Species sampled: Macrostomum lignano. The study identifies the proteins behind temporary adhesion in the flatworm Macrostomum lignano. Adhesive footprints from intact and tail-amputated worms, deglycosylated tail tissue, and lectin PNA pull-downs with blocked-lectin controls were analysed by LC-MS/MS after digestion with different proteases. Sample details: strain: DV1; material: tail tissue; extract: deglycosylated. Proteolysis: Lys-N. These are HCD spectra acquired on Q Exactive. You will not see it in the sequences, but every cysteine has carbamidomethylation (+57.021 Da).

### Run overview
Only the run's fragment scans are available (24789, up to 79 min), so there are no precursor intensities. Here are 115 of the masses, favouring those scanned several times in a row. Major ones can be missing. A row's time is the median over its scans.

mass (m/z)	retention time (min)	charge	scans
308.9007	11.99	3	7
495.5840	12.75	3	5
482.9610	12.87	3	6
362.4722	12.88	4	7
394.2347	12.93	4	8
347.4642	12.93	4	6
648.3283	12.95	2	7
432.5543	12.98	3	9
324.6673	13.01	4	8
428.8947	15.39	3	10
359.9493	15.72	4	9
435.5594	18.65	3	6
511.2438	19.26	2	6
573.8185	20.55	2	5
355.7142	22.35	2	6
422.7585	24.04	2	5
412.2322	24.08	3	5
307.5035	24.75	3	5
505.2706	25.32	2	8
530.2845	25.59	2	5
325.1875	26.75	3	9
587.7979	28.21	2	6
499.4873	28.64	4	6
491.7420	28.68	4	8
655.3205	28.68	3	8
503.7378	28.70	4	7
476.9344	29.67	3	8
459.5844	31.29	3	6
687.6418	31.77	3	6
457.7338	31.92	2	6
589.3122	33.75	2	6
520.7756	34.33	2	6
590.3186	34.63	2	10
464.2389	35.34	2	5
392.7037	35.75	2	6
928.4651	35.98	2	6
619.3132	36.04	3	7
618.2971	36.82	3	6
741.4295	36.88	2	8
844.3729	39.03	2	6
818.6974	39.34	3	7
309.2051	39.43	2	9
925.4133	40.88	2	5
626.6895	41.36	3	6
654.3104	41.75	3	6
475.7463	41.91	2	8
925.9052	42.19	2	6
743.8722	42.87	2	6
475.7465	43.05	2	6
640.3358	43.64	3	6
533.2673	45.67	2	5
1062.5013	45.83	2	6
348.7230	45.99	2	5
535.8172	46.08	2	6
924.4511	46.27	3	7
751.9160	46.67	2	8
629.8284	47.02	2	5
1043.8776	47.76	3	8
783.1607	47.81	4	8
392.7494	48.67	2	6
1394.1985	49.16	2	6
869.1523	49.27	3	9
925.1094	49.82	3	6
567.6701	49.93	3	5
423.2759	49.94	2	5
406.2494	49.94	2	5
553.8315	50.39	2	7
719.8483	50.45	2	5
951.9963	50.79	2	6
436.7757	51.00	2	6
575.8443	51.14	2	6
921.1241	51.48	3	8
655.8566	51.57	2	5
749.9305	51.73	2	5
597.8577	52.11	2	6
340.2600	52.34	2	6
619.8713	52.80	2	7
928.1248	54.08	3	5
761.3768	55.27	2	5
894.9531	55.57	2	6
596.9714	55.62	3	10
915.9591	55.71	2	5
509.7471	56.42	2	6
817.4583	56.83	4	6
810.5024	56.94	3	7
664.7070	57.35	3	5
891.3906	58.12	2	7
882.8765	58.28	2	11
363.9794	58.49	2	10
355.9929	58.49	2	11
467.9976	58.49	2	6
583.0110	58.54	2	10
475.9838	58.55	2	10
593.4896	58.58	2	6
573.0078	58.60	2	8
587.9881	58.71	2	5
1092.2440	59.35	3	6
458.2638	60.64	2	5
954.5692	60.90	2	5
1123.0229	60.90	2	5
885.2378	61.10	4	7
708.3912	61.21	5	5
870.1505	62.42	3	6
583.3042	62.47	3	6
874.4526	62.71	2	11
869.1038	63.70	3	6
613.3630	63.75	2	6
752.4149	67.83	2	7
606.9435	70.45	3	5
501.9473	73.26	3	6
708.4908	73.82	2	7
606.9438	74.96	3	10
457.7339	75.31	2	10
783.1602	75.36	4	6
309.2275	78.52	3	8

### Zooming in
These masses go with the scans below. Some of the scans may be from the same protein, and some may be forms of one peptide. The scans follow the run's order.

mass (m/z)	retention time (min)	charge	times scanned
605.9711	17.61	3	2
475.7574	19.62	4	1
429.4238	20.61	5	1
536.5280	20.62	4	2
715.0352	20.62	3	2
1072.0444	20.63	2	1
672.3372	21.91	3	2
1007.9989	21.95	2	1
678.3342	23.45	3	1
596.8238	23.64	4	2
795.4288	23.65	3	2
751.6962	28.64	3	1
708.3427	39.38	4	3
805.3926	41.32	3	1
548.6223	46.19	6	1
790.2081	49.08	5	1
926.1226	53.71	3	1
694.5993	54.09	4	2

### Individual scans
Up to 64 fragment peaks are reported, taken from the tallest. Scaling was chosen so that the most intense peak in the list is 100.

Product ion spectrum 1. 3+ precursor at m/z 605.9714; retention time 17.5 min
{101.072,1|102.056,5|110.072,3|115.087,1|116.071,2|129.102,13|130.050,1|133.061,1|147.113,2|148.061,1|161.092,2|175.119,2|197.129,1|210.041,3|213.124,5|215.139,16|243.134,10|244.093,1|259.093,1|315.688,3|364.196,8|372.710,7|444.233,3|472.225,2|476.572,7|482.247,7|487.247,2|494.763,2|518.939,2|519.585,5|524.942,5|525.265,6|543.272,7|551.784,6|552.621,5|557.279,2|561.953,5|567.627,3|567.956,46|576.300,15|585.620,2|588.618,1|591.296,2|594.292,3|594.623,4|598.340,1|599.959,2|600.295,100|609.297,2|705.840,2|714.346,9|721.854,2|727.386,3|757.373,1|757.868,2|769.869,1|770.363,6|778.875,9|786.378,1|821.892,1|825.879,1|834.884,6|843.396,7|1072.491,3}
Labelled peaks:
133.061: y1 +N
372.710: y6²⁺
551.784: y9²⁺ +QTE
609.297: y10²⁺ +D
482.247: y12³⁺ +AR
525.265: y13³⁺ +E
243.134: b2 +LE
714.346: b6
472.225: b8²⁺ +QT
1072.491: b9 +E
244.093: y2-H2O
557.279: y4-NH3
727.386: y6-NH3
364.196: y6-NH3²⁺
543.272: y9-NH3²⁺
778.875: y13-NH3²⁺
843.396: y14-NH3²⁺
215.139: a2
600.295: p-NH3³⁺
259.093: int. EE
101.072: immonium Q
102.056: immonium E
Possible peptides:
- LEEARDQTEAVRREN (fairly high, 90%)

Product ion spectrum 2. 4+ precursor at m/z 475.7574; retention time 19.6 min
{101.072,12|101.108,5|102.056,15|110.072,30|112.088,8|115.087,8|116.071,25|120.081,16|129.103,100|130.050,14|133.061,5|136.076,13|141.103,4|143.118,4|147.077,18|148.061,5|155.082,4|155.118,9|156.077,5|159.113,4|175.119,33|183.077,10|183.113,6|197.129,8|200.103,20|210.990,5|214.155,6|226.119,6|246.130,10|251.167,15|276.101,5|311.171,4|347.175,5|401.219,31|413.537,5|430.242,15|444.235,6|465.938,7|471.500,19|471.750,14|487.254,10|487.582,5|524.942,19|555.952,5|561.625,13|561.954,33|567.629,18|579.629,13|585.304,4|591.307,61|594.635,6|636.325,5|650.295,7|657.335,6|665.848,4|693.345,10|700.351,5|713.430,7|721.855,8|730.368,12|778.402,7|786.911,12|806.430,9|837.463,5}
Labelled peaks:
175.119: y1 +R
251.167: y4²⁺ +AVR
430.242: y7²⁺ +QTE
401.219: y10³⁺ +ARD
665.848: y11²⁺ +E
444.235: y11³⁺
730.368: y12²⁺ +E
786.911: y13²⁺ +L
524.942: y13³⁺
567.629: y14³⁺ +Q
591.307: y15³⁺ +A
585.304: b10²⁺
700.351: b12²⁺ +TE
657.335: y11-NH3²⁺
721.855: y12-NH3²⁺
778.402: y13-NH3²⁺
183.113: b2-NH3
311.171: b3-NH3
101.108: a1
471.500: p-NH3⁴⁺
101.072: immonium Q
102.056: immonium E
112.088: immonium R-NH3
471.750: p-NH3⁴⁺ M+1
Possible peptides:
- KAQLEEARDQTEAVRR (high, 99%)

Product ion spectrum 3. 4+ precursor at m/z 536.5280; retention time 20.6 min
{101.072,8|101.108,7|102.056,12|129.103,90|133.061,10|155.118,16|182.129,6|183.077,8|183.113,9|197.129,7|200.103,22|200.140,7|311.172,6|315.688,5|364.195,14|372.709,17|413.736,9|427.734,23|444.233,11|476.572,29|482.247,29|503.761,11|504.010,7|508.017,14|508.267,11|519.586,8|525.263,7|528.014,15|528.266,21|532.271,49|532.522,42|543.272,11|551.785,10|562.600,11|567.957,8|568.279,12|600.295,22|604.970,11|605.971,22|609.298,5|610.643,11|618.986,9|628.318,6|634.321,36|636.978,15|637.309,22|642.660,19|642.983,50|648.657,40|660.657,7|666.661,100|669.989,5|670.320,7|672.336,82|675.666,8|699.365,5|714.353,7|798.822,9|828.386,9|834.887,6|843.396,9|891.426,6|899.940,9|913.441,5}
Against scan 2, this peptide measures about 243.08 Da heavier. Shifted by that mass, divided by the ion's charge: scan 2's y4²⁺ to 372.709 (y6²⁺ here), y7²⁺ to 551.785 (y9²⁺ here), y10³⁺ to 482.247 (y12³⁺ here), y11³⁺ to 525.263 (y13³⁺ here), y13³⁺ to 605.971 (y15³⁺ here).
Labelled peaks:
133.061: y1 +N
372.709: y6²⁺
551.785: y9²⁺ +QTE
609.298: y10²⁺ +D
482.247: y12³⁺ +AR
525.263: y13³⁺ +E
568.279: y14³⁺ +E
605.971: y15³⁺ +L
648.657: y16³⁺ +Q
672.336: y17³⁺ +A
200.140: b2 +KA
699.365: b6
364.195: y6-NH3²⁺
543.272: y9-NH3²⁺
600.295: y10-H2O²⁺
714.353: y12-NH3²⁺
843.396: y14-NH3²⁺
899.940: y15-NH3²⁺
182.129: b2-H2O
183.113: b2-NH3
311.172: b3-NH3
101.108: a1
532.271: p-NH3⁴⁺
101.072: immonium Q
102.056: immonium E
532.522: p-NH3⁴⁺ M+1
Possible peptides:
- KAQLEEARDQTEAVRREN (high, 99%)

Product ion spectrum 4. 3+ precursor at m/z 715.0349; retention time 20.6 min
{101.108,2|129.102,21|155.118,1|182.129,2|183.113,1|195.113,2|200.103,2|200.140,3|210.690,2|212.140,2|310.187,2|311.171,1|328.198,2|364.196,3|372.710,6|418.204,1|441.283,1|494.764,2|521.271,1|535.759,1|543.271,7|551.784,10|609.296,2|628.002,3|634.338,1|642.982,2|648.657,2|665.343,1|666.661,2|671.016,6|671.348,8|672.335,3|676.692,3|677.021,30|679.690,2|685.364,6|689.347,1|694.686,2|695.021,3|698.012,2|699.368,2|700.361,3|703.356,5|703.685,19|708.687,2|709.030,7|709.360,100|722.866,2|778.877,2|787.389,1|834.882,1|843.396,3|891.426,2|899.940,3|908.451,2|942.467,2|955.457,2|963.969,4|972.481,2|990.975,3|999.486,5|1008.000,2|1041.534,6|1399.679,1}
The same neutral mass as scan 3, at another charge and at about the same time. The peaks in common include that scan's b2, b6, y6²⁺, y9²⁺, y10²⁺, y16³⁺ and y17³⁺.
Labelled peaks:
418.204: y3 +REN
372.710: y6²⁺ +AVR
551.784: y9²⁺ +QTE
609.296: y10²⁺ +D
722.866: y12²⁺ +AR
787.389: y13²⁺ +E
908.451: y15²⁺ +LE
972.481: y16²⁺ +Q
648.657: y16³⁺
1008.000: y17²⁺ +A
672.335: y17³⁺
200.140: b2 +KA
328.198: b3 +Q
441.283: b4 +L
699.368: b6 +EE
1041.534: b9 +ARD
521.271: b9²⁺
1399.679: b12 +QTE
364.196: y6-NH3²⁺
543.271: y9-NH3²⁺
778.877: y13-NH3²⁺
843.396: y14-NH3²⁺
899.940: y15-NH3²⁺
963.969: y16-NH3²⁺
999.486: y17-NH3²⁺
182.129: b2-H2O
183.113: b2-NH3
310.187: b3-H2O
311.171: b3-NH3
212.140: b4-H2O²⁺
101.108: a1
709.030: p-H2O³⁺
709.360: p-NH3³⁺
200.103: int. AQ
Possible peptides:
- KAQLEEARDQTEAVRREN (high, 99%)

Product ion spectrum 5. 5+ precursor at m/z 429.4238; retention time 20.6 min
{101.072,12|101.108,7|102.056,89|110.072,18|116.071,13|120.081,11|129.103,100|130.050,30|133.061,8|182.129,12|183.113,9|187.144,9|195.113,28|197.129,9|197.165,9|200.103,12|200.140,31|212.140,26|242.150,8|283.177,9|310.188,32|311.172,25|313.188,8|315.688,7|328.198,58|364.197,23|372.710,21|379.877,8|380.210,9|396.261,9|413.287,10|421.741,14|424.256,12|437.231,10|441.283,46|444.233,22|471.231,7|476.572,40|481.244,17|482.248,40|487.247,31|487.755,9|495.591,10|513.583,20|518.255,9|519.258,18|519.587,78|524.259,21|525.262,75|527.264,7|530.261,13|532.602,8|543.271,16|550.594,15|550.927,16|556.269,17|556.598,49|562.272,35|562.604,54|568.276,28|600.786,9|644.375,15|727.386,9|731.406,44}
The same neutral mass as scan 4, at another charge and at about the same time. Shared peaks include that scan's b2, b3, b4 and y6²⁺.
Labelled peaks:
133.061: y1 +N
372.710: y6²⁺
437.231: y7²⁺ +E
487.755: y8²⁺ +T
482.248: y12³⁺
525.262: y13³⁺ +E
568.276: y14³⁺ +E
200.140: b2 +KA
328.198: b3 +Q
441.283: b4 +L
727.386: y6-NH3
364.197: y6-NH3²⁺
543.271: y9-NH3²⁺
600.786: y10-NH3²⁺
182.129: b2-H2O
183.113: b2-NH3
310.188: b3-H2O
311.172: b3-NH3
424.256: b4-NH3
212.140: b4-H2O²⁺
101.108: a1
413.287: a4
313.188: int. AQL
471.231: int. ARDQ
101.072: immonium Q
102.056: immonium E
Possible peptides:
- KAQLEEARDQTEAVRREN (high, 99%)

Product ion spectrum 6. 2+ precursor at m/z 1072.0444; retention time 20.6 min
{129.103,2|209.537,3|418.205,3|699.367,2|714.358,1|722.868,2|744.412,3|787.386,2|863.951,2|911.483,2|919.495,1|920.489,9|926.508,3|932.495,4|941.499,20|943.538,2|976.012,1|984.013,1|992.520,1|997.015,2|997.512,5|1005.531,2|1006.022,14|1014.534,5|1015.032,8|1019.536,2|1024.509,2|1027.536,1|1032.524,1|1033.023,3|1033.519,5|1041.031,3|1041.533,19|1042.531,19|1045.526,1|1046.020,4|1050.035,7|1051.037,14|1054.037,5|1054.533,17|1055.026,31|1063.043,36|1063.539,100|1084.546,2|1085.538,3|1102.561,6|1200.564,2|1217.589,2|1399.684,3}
The same neutral mass as scan 4, in a different charge state and at about the same time. Shared peaks include scan 4's b6, b9, b12, y3, y12²⁺ and y13²⁺.
Labelled peaks:
418.205: y3 +REN
744.412: y6 +AVR
1102.561: y9 +QTE
1217.589: y10 +D
722.868: y12²⁺ +AR
787.386: y13²⁺ +E
699.367: b6
926.508: b8 +AR
1041.533: b9 +D
1399.684: b12 +QTE
941.499: b16²⁺
1006.022: b17²⁺ +E
1084.546: y9-H2O
1085.538: y9-NH3
1200.564: y10-NH3
714.358: y12-NH3²⁺
1024.509: b9-NH3
932.495: b16-H2O²⁺
997.015: b17-H2O²⁺
997.512: b17-NH3²⁺
1063.043: p-H2O²⁺
1063.539: p-NH3²⁺
1042.531: b9 M+1
Possible peptides:
- KAQLEEARDQTEAVRREN (fairly high, 90%)

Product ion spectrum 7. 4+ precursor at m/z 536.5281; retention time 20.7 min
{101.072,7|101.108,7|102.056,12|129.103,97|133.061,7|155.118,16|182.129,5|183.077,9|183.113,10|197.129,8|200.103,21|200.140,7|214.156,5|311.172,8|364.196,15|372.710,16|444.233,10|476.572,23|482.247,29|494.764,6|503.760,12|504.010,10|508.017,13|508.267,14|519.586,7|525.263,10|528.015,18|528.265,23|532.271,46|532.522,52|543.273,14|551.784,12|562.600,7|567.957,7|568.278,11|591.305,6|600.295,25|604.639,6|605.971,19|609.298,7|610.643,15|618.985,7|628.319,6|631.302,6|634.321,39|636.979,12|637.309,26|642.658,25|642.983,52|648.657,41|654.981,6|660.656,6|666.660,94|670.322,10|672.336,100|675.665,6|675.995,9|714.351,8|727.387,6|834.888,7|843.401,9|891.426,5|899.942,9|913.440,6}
The same precursor as scan 3 and at about the same time. Recurring here: scan 3's y9²⁺, y10²⁺, y12³⁺, y13³⁺, y14³⁺, y15³⁺, y16³⁺ and y17³⁺.
Labelled peaks:
133.061: y1 +N
372.710: y6²⁺
551.784: y9²⁺ +QTE
609.298: y10²⁺ +D
482.247: y12³⁺ +AR
525.263: y13³⁺ +E
568.278: y14³⁺ +E
605.971: y15³⁺ +L
648.657: y16³⁺ +Q
672.336: y17³⁺ +A
200.140: b2 +KA
727.387: y6-NH3
364.196: y6-NH3²⁺
543.273: y9-NH3²⁺
600.295: y10-H2O²⁺
714.351: y12-NH3²⁺
843.401: y14-NH3²⁺
899.942: y15-NH3²⁺
182.129: b2-H2O
183.113: b2-NH3
311.172: b3-NH3
101.108: a1
532.271: p-NH3⁴⁺
101.072: immonium Q
102.056: immonium E
532.522: p-NH3⁴⁺ M+1
Possible peptides:
- KAQLEEARDQTEAVRREN (high, 99%)

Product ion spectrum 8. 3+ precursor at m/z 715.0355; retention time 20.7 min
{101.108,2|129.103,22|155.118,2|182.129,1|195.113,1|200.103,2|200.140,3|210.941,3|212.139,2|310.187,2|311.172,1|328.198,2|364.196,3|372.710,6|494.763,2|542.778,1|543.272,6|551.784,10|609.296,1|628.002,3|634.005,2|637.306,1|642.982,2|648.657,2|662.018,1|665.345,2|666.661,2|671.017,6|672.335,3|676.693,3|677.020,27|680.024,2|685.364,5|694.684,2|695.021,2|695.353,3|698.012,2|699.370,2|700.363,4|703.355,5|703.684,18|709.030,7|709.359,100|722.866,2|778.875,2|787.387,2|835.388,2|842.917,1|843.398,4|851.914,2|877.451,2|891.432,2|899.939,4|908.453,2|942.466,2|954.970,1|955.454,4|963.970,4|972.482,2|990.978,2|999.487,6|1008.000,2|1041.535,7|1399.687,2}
Same neutral mass as scan 7, at another charge and at about the same time. Recurring here: that scan's b2, y6²⁺, y9²⁺, y10²⁺, y16³⁺ and y17³⁺.
Labelled peaks:
372.710: y6²⁺
551.784: y9²⁺ +QTE
609.296: y10²⁺ +D
722.866: y12²⁺ +AR
787.387: y13²⁺ +E
851.914: y14²⁺ +E
908.453: y15²⁺ +L
972.482: y16²⁺ +Q
648.657: y16³⁺
1008.000: y17²⁺ +A
672.335: y17³⁺
200.140: b2 +KA
328.198: b3 +Q
699.370: b6 +LEE
1041.535: b9 +ARD
1399.687: b12 +QTE
364.196: y6-NH3²⁺
542.778: y9-H2O²⁺
543.272: y9-NH3²⁺
778.875: y13-NH3²⁺
843.398: y14-NH3²⁺
899.939: y15-NH3²⁺
963.970: y16-NH3²⁺
999.487: y17-NH3²⁺
182.129: b2-H2O
310.187: b3-H2O
311.172: b3-NH3
212.139: b4-H2O²⁺
101.108: a1
709.030: p-H2O³⁺
709.359: p-NH3³⁺
200.103: int. AQ
Possible peptides:
- KAQLEEARDQTEAVRREN (high, 99%)

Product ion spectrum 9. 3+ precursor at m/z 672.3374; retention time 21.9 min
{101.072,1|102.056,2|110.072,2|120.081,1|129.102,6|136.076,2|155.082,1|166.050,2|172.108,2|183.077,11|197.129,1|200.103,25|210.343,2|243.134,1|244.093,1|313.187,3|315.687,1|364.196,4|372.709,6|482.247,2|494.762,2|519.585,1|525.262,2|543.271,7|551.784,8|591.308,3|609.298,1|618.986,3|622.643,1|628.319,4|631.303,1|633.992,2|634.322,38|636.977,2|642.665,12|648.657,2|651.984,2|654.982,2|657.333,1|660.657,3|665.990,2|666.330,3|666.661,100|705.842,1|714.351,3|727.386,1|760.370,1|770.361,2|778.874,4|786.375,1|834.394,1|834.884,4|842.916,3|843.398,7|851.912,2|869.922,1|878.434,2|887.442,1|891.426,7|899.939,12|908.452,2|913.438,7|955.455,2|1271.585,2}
Relative to scan 5, the neutral mass is about 128.09 Da lighter. The peaks in common include that scan's y6²⁺. Shifted by that mass: that scan's b3 to 200.103 (b2 here), b4 to 313.187 (b3 here).
Labelled peaks:
372.709: y6²⁺
551.784: y9²⁺ +QTE
609.298: y10²⁺ +D
851.912: y14²⁺
908.452: y15²⁺ +L
648.657: y16³⁺ +Q
200.103: b2 +AQ
313.187: b3 +L
913.438: b8
1271.585: b11 +QTE
244.093: y2-H2O
727.386: y6-NH3
364.196: y6-NH3²⁺
543.271: y9-NH3²⁺
714.351: y12-NH3²⁺
778.874: y13-NH3²⁺
843.398: y14-NH3²⁺
899.939: y15-NH3²⁺
183.077: b2-NH3
172.108: a2
666.330: p-H2O³⁺
666.661: p-NH3³⁺
243.134: int. LE
101.072: immonium Q
102.056: immonium E
Possible peptides:
- AQLEEARDQTEAVRREN (fairly high, 90%)

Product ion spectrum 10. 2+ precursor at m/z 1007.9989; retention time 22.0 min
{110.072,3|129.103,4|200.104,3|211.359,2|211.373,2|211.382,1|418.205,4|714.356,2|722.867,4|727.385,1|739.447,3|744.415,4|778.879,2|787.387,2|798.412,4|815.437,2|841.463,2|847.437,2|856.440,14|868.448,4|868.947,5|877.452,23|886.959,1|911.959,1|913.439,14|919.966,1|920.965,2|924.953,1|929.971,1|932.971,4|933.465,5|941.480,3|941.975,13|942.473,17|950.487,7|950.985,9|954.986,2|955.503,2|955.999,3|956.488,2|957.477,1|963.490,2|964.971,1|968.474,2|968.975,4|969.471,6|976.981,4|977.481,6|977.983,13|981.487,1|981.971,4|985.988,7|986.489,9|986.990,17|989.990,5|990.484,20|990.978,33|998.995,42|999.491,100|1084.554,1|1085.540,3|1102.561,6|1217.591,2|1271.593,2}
The same neutral mass as scan 9, in a different charge state and at about the same time. The peaks in common include scan 9's b2, b8 and b11.
Labelled peaks:
418.205: y3 +REN
744.415: y6 +AVR
1102.561: y9 +QTE
1217.591: y10 +D
722.867: y12²⁺ +AR
787.387: y13²⁺ +E
200.104: b2 +AQ
798.412: b7
913.439: b8 +D
1271.593: b11 +QTE
877.452: b15²⁺
941.975: b16²⁺ +E
727.385: y6-NH3
956.488: y8-H2O
957.477: y8-NH3
1084.554: y9-H2O
1085.540: y9-NH3
714.356: y12-NH3²⁺
778.879: y13-NH3²⁺
868.448: b15-H2O²⁺
868.947: b15-NH3²⁺
932.971: b16-H2O²⁺
933.465: b16-NH3²⁺
998.995: p-H2O²⁺
999.491: p-NH3²⁺
942.473: b16²⁺ M+1
Possible peptides:
- AQLEEARDQTEAVRREN (high, 99%)

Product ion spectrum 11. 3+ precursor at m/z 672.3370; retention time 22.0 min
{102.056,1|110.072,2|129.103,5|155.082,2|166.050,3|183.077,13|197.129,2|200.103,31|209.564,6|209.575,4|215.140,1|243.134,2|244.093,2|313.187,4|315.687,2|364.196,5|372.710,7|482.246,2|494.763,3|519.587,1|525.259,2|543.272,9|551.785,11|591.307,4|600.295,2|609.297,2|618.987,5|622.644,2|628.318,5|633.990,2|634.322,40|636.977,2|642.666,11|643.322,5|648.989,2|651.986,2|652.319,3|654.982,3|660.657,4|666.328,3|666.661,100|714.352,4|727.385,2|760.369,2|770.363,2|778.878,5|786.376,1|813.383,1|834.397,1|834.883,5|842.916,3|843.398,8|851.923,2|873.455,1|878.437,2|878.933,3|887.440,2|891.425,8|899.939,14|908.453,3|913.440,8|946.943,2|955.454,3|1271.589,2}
The same precursor as scan 9 and at about the same time. The peaks in common include that scan's b2, b3, b8, b11, y6²⁺, y9²⁺, y10²⁺ and y15²⁺.
Labelled peaks:
372.710: y6²⁺
873.455: y7 +E
551.785: y9²⁺ +QT
609.297: y10²⁺ +D
908.453: y15²⁺
200.103: b2 +AQ
313.187: b3 +L
913.440: b8
1271.589: b11 +QTE
244.093: y2-H2O
727.385: y6-NH3
364.196: y6-NH3²⁺
543.272: y9-NH3²⁺
600.295: y10-H2O²⁺
714.352: y12-NH3²⁺
778.878: y13-NH3²⁺
843.398: y14-NH3²⁺
899.939: y15-NH3²⁺
183.077: b2-NH3
666.328: p-H2O³⁺
666.661: p-NH3³⁺
215.140: int. LE-CO
243.134: int. LE
102.056: immonium E
Possible peptides:
- AQLEEARDQTEAVRREN (fairly high, 90%)

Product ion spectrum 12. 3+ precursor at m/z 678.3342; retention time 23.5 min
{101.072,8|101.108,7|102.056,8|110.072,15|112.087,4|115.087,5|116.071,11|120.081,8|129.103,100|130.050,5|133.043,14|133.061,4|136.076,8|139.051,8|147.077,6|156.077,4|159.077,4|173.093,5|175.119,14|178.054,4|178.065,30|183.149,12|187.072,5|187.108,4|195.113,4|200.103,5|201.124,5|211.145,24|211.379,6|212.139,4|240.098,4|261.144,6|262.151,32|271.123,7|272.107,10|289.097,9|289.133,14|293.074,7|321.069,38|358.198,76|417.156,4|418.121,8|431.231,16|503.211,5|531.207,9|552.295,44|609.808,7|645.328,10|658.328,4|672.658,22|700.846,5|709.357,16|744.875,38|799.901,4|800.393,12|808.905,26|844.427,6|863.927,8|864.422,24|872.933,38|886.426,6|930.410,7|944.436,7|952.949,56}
Labelled peaks:
175.119: y1 +R
262.151: y2 +S
431.231: y7²⁺
552.295: y9²⁺ +LE
609.808: y10²⁺ +D
645.328: y11²⁺ +A
709.357: y12²⁺ +Q
744.875: y13²⁺ +A
808.905: y14²⁺ +Q
872.933: y15²⁺ +Q
952.949: y16²⁺ +C
289.133: b2 +KC
930.410: b8
886.426: b15²⁺
658.328: y5-NH3
844.427: y7-NH3
700.846: y12-NH3²⁺
799.901: y14-H2O²⁺
800.393: y14-NH3²⁺
863.927: y15-H2O²⁺
864.422: y15-NH3²⁺
944.436: y16-NH3²⁺
271.123: b2-H2O
272.107: b2-NH3
101.108: a1
672.658: p-NH3³⁺
159.077: int. AD-CO
187.072: int. AD
187.108: int. SV
200.103: int. QA
289.097: int. CQ
417.156: int. CQQ
101.072: immonium Q
102.056: immonium E
112.087: immonium R-NH3
133.043: immonium C(cam)
Possible peptides:
- KCQQAQADLESVQRESR (high, 99%)

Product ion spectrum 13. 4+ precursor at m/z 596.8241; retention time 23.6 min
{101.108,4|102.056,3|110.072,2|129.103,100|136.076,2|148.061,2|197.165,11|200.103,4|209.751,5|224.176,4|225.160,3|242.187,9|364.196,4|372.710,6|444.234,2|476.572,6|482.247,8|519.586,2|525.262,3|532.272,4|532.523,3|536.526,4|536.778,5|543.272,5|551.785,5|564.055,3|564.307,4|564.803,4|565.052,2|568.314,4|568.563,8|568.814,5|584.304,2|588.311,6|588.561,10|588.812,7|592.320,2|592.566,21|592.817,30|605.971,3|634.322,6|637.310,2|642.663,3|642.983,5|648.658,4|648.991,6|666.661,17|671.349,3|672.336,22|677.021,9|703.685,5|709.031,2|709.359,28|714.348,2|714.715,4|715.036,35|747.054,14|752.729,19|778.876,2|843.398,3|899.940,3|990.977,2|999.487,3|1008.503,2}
Against scan 8, this peptide measures about 241.18 Da heavier. Recurring here: scan 8's y6²⁺, y9²⁺, y16³⁺ and y17³⁺.
Labelled peaks:
372.710: y6²⁺
551.785: y9²⁺ +QTE
482.247: y12³⁺ +ARD
525.262: y13³⁺ +E
605.971: y15³⁺ +LE
648.658: y16³⁺ +Q
672.336: y17³⁺ +A
715.036: y18³⁺ +K
536.526: y18⁴⁺
752.729: y19³⁺ +L
242.187: b2 +KL
364.196: y6-NH3²⁺
543.272: y9-NH3²⁺
714.348: y12-NH3²⁺
778.876: y13-NH3²⁺
843.398: y14-NH3²⁺
899.940: y15-NH3²⁺
999.487: y17-NH3²⁺
224.176: b2-H2O
225.160: b2-NH3
101.108: a1
592.320: p-H2O⁴⁺
592.566: p-NH3⁴⁺
102.056: immonium E
536.778: y18⁴⁺ M+1
592.817: p-NH3⁴⁺ M+1
648.991: y16³⁺ M+1
Possible peptides:
- KLKAQLEEARDQTEAVRREN (fairly high, 90%)

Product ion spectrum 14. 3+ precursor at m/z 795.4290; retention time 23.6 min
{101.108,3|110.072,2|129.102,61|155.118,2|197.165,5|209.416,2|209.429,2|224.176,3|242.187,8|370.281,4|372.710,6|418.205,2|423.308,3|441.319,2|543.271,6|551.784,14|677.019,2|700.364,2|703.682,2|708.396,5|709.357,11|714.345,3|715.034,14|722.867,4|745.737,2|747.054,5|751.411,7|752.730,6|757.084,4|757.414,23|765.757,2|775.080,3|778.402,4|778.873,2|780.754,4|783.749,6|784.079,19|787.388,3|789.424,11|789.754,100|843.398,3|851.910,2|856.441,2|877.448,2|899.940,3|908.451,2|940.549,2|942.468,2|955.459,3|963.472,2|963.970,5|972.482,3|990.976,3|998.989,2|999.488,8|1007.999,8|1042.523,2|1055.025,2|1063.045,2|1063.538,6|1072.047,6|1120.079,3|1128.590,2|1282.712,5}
The same neutral mass as scan 13, in a different charge state and at about the same time. Recurring here: that scan's b2, y6²⁺, y9²⁺, y18³⁺ and y19³⁺.
Labelled peaks:
418.205: y3 +REN
372.710: y6²⁺ +AVR
551.784: y9²⁺ +QTE
722.867: y12²⁺ +ARD
787.388: y13²⁺ +E
851.910: y14²⁺ +E
908.451: y15²⁺ +L
972.482: y16²⁺ +Q
1007.999: y17²⁺ +A
1072.047: y18²⁺ +K
715.034: y18³⁺
1128.590: y19²⁺ +L
752.730: y19³⁺
242.187: b2 +KL
370.281: b3 +K
441.319: b4 +A
940.549: b8
1282.712: b11 +ARD
543.271: y9-NH3²⁺
778.873: y13-NH3²⁺
843.398: y14-NH3²⁺
899.940: y15-NH3²⁺
963.472: y16-H2O²⁺
963.970: y16-NH3²⁺
998.989: y17-H2O²⁺
999.488: y17-NH3²⁺
1063.045: y18-H2O²⁺
1063.538: y18-NH3²⁺
1120.079: y19-NH3²⁺
224.176: b2-H2O
423.308: b4-H2O
101.108: a1
789.424: p-H2O³⁺
789.754: p-NH3³⁺
Possible peptides:
- KLKAQLEEARDQTEAVRREN (high, 99%)

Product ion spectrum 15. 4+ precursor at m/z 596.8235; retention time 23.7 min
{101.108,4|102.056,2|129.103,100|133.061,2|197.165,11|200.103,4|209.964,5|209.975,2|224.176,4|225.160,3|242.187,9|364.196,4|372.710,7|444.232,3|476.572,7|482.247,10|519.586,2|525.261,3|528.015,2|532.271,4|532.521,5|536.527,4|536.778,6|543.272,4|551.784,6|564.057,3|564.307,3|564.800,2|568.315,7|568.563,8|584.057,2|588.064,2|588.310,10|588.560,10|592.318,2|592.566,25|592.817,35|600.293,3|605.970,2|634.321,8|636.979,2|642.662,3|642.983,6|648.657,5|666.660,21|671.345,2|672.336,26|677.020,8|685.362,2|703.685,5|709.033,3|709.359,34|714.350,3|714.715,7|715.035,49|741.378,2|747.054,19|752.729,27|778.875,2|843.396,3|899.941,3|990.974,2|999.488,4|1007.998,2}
The same neutral mass as scan 14, in a different charge state and at about the same time. The peaks in common include that scan's b2, y6²⁺, y9²⁺, y17²⁺, y18³⁺ and y19³⁺.
Labelled peaks:
133.061: y1 +N
372.710: y6²⁺
551.784: y9²⁺ +QTE
482.247: y12³⁺ +ARD
525.261: y13³⁺ +E
605.970: y15³⁺ +LE
648.657: y16³⁺ +Q
1007.998: y17²⁺ +A
672.336: y17³⁺
715.035: y18³⁺ +K
536.527: y18⁴⁺
752.729: y19³⁺ +L
564.800: y19⁴⁺
242.187: b2 +KL
364.196: y6-NH3²⁺
543.272: y9-NH3²⁺
600.293: y10-H2O²⁺
714.350: y12-NH3²⁺
778.875: y13-NH3²⁺
843.396: y14-NH3²⁺
899.941: y15-NH3²⁺
999.488: y17-NH3²⁺
224.176: b2-H2O
225.160: b2-NH3
101.108: a1
592.318: p-H2O⁴⁺
592.566: p-NH3⁴⁺
102.056: immonium E
536.778: y18⁴⁺ M+1
592.817: p-NH3⁴⁺ M+1
Possible peptides:
- KLKAQLEEARDQTEAVRREN (high, 99%)

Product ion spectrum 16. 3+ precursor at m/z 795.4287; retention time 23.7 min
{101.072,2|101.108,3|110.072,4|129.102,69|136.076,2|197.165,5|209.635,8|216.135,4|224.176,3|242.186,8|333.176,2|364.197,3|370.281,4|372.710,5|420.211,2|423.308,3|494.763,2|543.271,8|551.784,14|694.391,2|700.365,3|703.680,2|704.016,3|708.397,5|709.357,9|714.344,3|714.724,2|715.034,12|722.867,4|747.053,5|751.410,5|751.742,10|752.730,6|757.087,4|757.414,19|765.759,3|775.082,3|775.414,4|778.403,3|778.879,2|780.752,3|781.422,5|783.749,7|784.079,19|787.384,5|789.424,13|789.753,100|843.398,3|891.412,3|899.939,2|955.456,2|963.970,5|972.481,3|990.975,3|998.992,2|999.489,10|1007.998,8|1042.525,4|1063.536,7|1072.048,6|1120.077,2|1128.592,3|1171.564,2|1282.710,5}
Same neutral mass as scan 15, in a different charge state and at about the same time. Recurring here: scan 15's b2, y6²⁺, y9²⁺, y17²⁺, y18³⁺ and y19³⁺.
Labelled peaks:
372.710: y6²⁺
551.784: y9²⁺ +QTE
722.867: y12²⁺ +ARD
787.384: y13²⁺ +E
972.481: y16²⁺ +QLE
1007.998: y17²⁺ +A
1072.048: y18²⁺ +K
715.034: y18³⁺
1128.592: y19²⁺ +L
752.730: y19³⁺
242.186: b2 +KL
370.281: b3 +K
1282.710: b11
364.197: y6-NH3²⁺
543.271: y9-NH3²⁺
778.879: y13-NH3²⁺
843.398: y14-NH3²⁺
899.939: y15-NH3²⁺
963.970: y16-NH3²⁺
998.992: y17-H2O²⁺
999.489: y17-NH3²⁺
1063.536: y18-NH3²⁺
1120.077: y19-NH3²⁺
224.176: b2-H2O
423.308: b4-H2O
101.108: a1
789.424: p-H2O³⁺
789.753: p-NH3³⁺
101.072: immonium Q
Possible peptides:
- KLKAQLEEARDQTEAVRREN (fairly high, 90%)

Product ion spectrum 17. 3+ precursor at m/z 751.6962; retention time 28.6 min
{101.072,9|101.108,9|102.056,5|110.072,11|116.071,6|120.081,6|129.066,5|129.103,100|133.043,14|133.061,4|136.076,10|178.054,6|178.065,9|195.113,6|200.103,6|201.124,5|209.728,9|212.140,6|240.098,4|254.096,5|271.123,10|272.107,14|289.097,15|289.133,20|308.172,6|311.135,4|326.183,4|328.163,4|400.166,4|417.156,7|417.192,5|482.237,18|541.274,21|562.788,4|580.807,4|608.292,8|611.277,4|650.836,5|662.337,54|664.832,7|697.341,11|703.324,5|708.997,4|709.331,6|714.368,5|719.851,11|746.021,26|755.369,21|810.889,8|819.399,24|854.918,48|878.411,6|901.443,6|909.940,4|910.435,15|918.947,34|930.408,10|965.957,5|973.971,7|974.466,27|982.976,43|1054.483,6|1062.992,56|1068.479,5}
Relative to scan 12, this peptide measures about 220.09 Da heavier. Recurring here: that scan's b2 and b8. Shifted by that mass, divided by the ion's charge: scan 12's y2 to 482.237 (y4 here), y7²⁺ to 541.274 (y9²⁺ here), y9²⁺ to 662.337 (y11²⁺ here), y10²⁺ to 719.851 (y12²⁺ here), y11²⁺ to 755.369 (y13²⁺ here).
Labelled peaks:
482.237: y4
611.277: y5 +E
541.274: y9²⁺
662.337: y11²⁺ +LE
719.851: y12²⁺ +D
755.369: y13²⁺ +A
819.399: y14²⁺ +Q
854.918: y15²⁺ +A
918.947: y16²⁺ +Q
982.976: y17²⁺ +Q
1062.992: y18²⁺ +C
708.997: y18³⁺
289.133: b2 +KC
417.192: b3 +Q
930.408: b8
878.411: y7-NH3
810.889: y14-NH3²⁺
909.940: y16-H2O²⁺
910.435: y16-NH3²⁺
973.971: y17-H2O²⁺
974.466: y17-NH3²⁺
1054.483: y18-NH3²⁺
271.123: b2-H2O
272.107: b2-NH3
400.166: b3-NH3
101.108: a1
746.021: p-NH3³⁺
200.103: int. QA
289.097: int. CQ
328.163: int. QQA
417.156: int. CQQ
101.072: immonium Q
102.056: immonium E
133.043: immonium C(cam)
136.076: immonium Y
709.331: y18³⁺ M+1
Possible peptides:
- KCQQAQADLESVQRESRGY (high, 99%)

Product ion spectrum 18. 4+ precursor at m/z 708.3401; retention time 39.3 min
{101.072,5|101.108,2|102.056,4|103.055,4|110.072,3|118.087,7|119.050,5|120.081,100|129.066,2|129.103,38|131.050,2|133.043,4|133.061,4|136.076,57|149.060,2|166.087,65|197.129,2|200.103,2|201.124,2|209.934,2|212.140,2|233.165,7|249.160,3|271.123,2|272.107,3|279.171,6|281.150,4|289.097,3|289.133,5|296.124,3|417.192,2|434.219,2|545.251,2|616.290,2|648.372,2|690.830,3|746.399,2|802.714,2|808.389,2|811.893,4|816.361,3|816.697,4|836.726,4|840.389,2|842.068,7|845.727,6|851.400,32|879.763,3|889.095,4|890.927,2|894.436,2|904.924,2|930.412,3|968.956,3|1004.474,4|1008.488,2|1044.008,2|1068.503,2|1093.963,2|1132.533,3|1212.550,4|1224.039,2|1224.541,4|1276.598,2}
Compared with scan 17, this peptide measures about 577.26 Da heavier. Recurring here: scan 17's b2, b3 and b8. Moved by the same mass, divided by the ion's charge: that scan's y12²⁺ to 1008.488 (y17²⁺ here), y13²⁺ to 1044.008 (y18²⁺ here).
Labelled peaks:
166.087: y1 +F
279.171: y2 +I
894.436: y15²⁺
1008.488: y17²⁺ +DL
1044.008: y18²⁺ +A
289.133: b2 +KC
417.192: b3 +Q
545.251: b4 +Q
616.290: b5 +A
930.412: b8 +QAD
808.389: b21³⁺
1276.598: b22²⁺ +E
851.400: b22³⁺
889.095: b23³⁺ +I
271.123: b2-H2O
272.107: b2-NH3
101.108: a1
200.103: int. QA
289.097: int. CQ
101.072: immonium Q
102.056: immonium E
120.081: immonium F
133.043: immonium C(cam)
136.076: immonium Y
Possible peptides:
- KCQQAQADLESVQRESRGYSTEIF (high, 99%)

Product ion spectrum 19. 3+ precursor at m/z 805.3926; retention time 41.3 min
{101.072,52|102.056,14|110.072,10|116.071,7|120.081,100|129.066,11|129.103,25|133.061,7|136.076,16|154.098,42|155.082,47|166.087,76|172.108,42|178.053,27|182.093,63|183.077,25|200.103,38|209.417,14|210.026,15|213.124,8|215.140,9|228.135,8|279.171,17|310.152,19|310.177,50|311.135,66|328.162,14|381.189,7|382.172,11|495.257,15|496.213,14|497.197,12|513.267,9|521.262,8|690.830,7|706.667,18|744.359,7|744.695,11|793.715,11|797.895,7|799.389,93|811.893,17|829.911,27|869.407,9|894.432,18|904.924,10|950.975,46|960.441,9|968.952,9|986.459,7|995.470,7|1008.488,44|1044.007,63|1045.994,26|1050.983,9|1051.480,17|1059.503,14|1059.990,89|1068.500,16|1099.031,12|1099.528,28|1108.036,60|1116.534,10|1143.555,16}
Relative to scan 18, this peptide measures about 416.18 Da lighter. The peaks in common include scan 18's y1, y2, y15²⁺, y17²⁺ and y18²⁺. Moved by the same mass, divided by the ion's charge: scan 18's b22²⁺ to 1068.500 (b19²⁺ here).
Labelled peaks:
166.087: y1 +F
279.171: y2 +I
1059.503: y9
829.911: y14²⁺
894.432: y15²⁺ +E
950.975: y16²⁺ +L
1008.488: y17²⁺ +D
1044.007: y18²⁺ +A
1108.036: y19²⁺ +Q
1143.555: y20²⁺ +A
200.103: b2 +QA
328.162: b3 +Q
1068.500: b19²⁺
1099.031: y19-H2O²⁺
1099.528: y19-NH3²⁺
182.093: b2-H2O
183.077: b2-NH3
310.152: b3-H2O
311.135: b3-NH3
381.189: b4-H2O
382.172: b4-NH3
496.213: b5-H2O
497.197: b5-NH3
995.470: b18-NH3²⁺
1059.990: b19-NH3²⁺
1116.534: b20-NH3²⁺
101.072: a1
172.108: a2
799.389: p-H2O³⁺
228.135: int. VQ
102.056: immonium E
120.081: immonium F
136.076: immonium Y
Possible peptides:
- QAQADLESVQRESRGYSTEIF (high, 99%)

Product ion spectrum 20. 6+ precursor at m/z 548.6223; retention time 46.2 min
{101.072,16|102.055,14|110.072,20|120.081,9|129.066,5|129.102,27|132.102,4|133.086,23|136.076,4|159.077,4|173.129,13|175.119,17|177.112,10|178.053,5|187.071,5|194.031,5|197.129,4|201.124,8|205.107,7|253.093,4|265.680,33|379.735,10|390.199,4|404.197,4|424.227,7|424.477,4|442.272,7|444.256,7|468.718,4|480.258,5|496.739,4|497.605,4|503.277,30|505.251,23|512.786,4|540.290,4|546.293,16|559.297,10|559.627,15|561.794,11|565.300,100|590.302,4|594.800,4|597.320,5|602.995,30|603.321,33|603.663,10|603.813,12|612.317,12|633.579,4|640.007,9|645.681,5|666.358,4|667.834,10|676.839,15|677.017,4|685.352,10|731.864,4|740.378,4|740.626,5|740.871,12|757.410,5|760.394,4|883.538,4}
Labelled peaks:
175.119: y1 +R
265.680: y4²⁺ +KAR
379.735: y6²⁺ +ID
444.256: y7²⁺ +E
512.786: y8²⁺ +H
503.277: y13³⁺
546.293: y14³⁺ +E
565.300: y15³⁺ +G
602.995: y16³⁺ +L
645.681: y17³⁺ +Q
757.410: b7
505.251: b9²⁺ +HD
561.794: b10²⁺ +L
612.317: b11²⁺ +T
676.839: b12²⁺ +E
740.871: b13²⁺ +Q
740.378: b7-NH3
496.739: b9-NH3²⁺
667.834: b12-H2O²⁺
731.864: b13-H2O²⁺
159.077: int. AD-CO
173.129: int. SL-CO
187.071: int. AD
201.124: int. SL
253.093: int. HD
101.072: immonium Q
102.055: immonium E
110.072: immonium H
Possible peptides:
- KSLADEIHDLTEQLGEGGRNVHEIDKARR (high, 99%)

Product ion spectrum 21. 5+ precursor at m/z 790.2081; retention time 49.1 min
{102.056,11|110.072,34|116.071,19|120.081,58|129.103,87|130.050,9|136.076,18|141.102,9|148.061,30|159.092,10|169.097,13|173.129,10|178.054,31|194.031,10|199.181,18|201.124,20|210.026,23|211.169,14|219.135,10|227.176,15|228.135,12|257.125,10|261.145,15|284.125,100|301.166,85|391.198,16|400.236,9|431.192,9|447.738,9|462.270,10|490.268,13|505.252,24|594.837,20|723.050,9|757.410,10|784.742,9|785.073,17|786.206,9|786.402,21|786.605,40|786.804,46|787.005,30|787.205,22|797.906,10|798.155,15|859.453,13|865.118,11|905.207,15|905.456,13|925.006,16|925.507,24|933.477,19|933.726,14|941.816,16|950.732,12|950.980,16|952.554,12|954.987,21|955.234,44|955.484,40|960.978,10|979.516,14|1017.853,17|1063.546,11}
Labelled peaks:
148.061: y1 +E
594.837: y9²⁺
784.742: y20³⁺
865.118: y22³⁺ +QL
941.816: y24³⁺ +TE
979.516: y25³⁺ +L
1017.853: y26³⁺ +D
1063.546: y27³⁺ +H
757.410: b7
447.738: b8²⁺ +H
505.252: b9²⁺ +D
130.050: y1-H2O
786.206: p-H2O⁵⁺
786.402: p-NH3⁵⁺
102.056: immonium E
110.072: immonium H
785.073: y20³⁺ M+1
786.605: p-NH3⁵⁺ M+1
786.804: p-NH3⁵⁺ M+2
787.005: p-NH3⁵⁺ M+3
Possible peptides:
- KSLADEIHDLTEQLGEGGRNVHEIDKARRRLEME isolated at M+2 (low, 55%)

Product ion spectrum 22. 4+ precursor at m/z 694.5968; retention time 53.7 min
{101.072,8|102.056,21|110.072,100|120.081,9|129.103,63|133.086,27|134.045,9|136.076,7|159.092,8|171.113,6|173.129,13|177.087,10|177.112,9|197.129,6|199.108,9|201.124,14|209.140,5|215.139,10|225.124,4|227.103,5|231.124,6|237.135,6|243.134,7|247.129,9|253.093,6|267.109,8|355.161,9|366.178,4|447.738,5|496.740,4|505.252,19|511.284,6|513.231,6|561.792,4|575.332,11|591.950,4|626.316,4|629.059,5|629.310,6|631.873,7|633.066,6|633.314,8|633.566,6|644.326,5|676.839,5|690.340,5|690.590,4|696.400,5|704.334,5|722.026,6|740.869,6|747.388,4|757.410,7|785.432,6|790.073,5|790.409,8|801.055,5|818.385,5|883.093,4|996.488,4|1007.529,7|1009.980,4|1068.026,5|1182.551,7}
Relative to scan 20, this peptide measures about 511.33 Da lighter. Recurring here: that scan's b7, b9²⁺, b10²⁺, b12²⁺ and b13²⁺.
Labelled peaks:
134.045: y1 +D
247.129: y2 +I
513.231: y4 +HE
996.488: y9
1182.551: y11 +GE
1009.980: y18²⁺
883.093: y24³⁺
644.326: b6
757.410: b7 +I
447.738: b8²⁺ +H
505.252: b9²⁺ +D
561.792: b10²⁺ +L
676.839: b12²⁺ +TE
740.869: b13²⁺ +Q
722.026: b20³⁺
355.161: y6-NH3²⁺
818.385: y15-H2O²⁺
199.108: b2-NH3
626.316: b6-H2O
496.740: b9-NH3²⁺
690.340: p-NH3⁴⁺
366.178: int. IHD
101.072: immonium Q
102.056: immonium E
110.072: immonium H
690.590: p-NH3⁴⁺ M+1
Possible peptides:
- KSLADEIHDLTEQLGEGGRNVHEID (high, 99%)

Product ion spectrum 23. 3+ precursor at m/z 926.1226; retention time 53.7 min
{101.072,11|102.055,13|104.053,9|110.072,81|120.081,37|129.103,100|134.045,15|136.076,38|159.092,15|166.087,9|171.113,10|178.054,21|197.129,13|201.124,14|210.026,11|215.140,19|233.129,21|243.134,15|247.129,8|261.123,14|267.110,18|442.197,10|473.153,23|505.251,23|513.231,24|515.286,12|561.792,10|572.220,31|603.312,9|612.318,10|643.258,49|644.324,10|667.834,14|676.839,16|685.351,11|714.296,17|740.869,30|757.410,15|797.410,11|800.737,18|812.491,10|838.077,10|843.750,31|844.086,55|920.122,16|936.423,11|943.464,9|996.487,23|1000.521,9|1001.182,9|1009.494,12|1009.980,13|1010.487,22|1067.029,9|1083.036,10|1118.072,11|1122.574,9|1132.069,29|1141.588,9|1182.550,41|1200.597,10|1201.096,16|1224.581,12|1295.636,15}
Labelled peaks:
134.045: y1 +D
247.129: y2 +I
513.231: y4 +HE
996.487: y9
1182.550: y11 +GE
1295.636: y12 +L
1009.980: y18²⁺
515.286: b5
644.324: b6 +E
757.410: b7 +I
1009.494: b9 +HD
505.251: b9²⁺
1122.574: b10 +L
561.792: b10²⁺
612.318: b11²⁺ +T
676.839: b12²⁺ +E
740.869: b13²⁺ +Q
797.410: b14²⁺ +L
1132.069: b21²⁺
1200.597: b22²⁺ +H
603.312: b11-H2O²⁺
667.834: b12-H2O²⁺
920.122: p-NH3³⁺
101.072: immonium Q
102.055: immonium E
110.072: immonium H
1010.487: y18²⁺ M+1
1201.096: b22²⁺ M+1
Possible peptides:
- KSLADEIHDLTEQLGEGGRNVHEID isolated at M+1 (high, 99%)

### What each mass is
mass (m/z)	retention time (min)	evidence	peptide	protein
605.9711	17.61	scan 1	LEEARDQTEAVRREN	Paramyosin (A0A1I8JI03)
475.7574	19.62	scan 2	KAQLEEARDQTEAVRR	Paramyosin (A0A1I8JI03)
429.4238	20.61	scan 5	KAQLEEARDQTEAVRREN	Paramyosin (A0A1I8JI03)
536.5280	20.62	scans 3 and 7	KAQLEEARDQTEAVRREN	Paramyosin (A0A1I8JI03)
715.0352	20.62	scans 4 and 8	KAQLEEARDQTEAVRREN	Paramyosin (A0A1I8JI03)
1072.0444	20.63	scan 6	KAQLEEARDQTEAVRREN	Paramyosin (A0A1I8JI03)
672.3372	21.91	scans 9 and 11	AQLEEARDQTEAVRREN	Paramyosin (A0A1I8JI03)
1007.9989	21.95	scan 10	AQLEEARDQTEAVRREN	Paramyosin (A0A1I8JI03)
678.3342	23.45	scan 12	KCQQAQADLESVQRESR	Paramyosin (A0A1I8JI03)
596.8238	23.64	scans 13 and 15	KLKAQLEEARDQTEAVRREN	Paramyosin (A0A1I8JI03)
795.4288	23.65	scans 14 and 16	KLKAQLEEARDQTEAVRREN	Paramyosin (A0A1I8JI03)
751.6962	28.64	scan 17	KCQQAQADLESVQRESRGY	Paramyosin (A0A1I8JI03)
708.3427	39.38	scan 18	KCQQAQADLESVQRESRGYSTEIF	Paramyosin (A0A1I8JI03)
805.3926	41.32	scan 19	QAQADLESVQRESRGYSTEIF	Paramyosin (A0A1I8JI03)
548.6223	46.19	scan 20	KSLADEIHDLTEQLGEGGRNVHEIDKARR	Paramyosin (A0A1I8JI03)
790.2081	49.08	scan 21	KSLADEIHDLTEQLGEGGRNVHEIDKARRRLEME isolated at M+2 (uncertain)	Paramyosin (A0A1I8JI03), if the peptide is right
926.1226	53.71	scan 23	KSLADEIHDLTEQLGEGGRNVHEID isolated at M+1	Paramyosin (A0A1I8JI03)
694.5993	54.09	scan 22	KSLADEIHDLTEQLGEGGRNVHEID	Paramyosin (A0A1I8JI03)

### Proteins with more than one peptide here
- Scans 1, 2, 3, 4, 5, 6, 7, 8, 9, 10, 11, 12, 13, 14, 15, 16, 17, 18, 19, 20, 22 and 23: 11 peptides of Paramyosin (A0A1I8JI03). These scans cover residues 1485-1557 of its 1988 residues. Scan 21 may belong here too.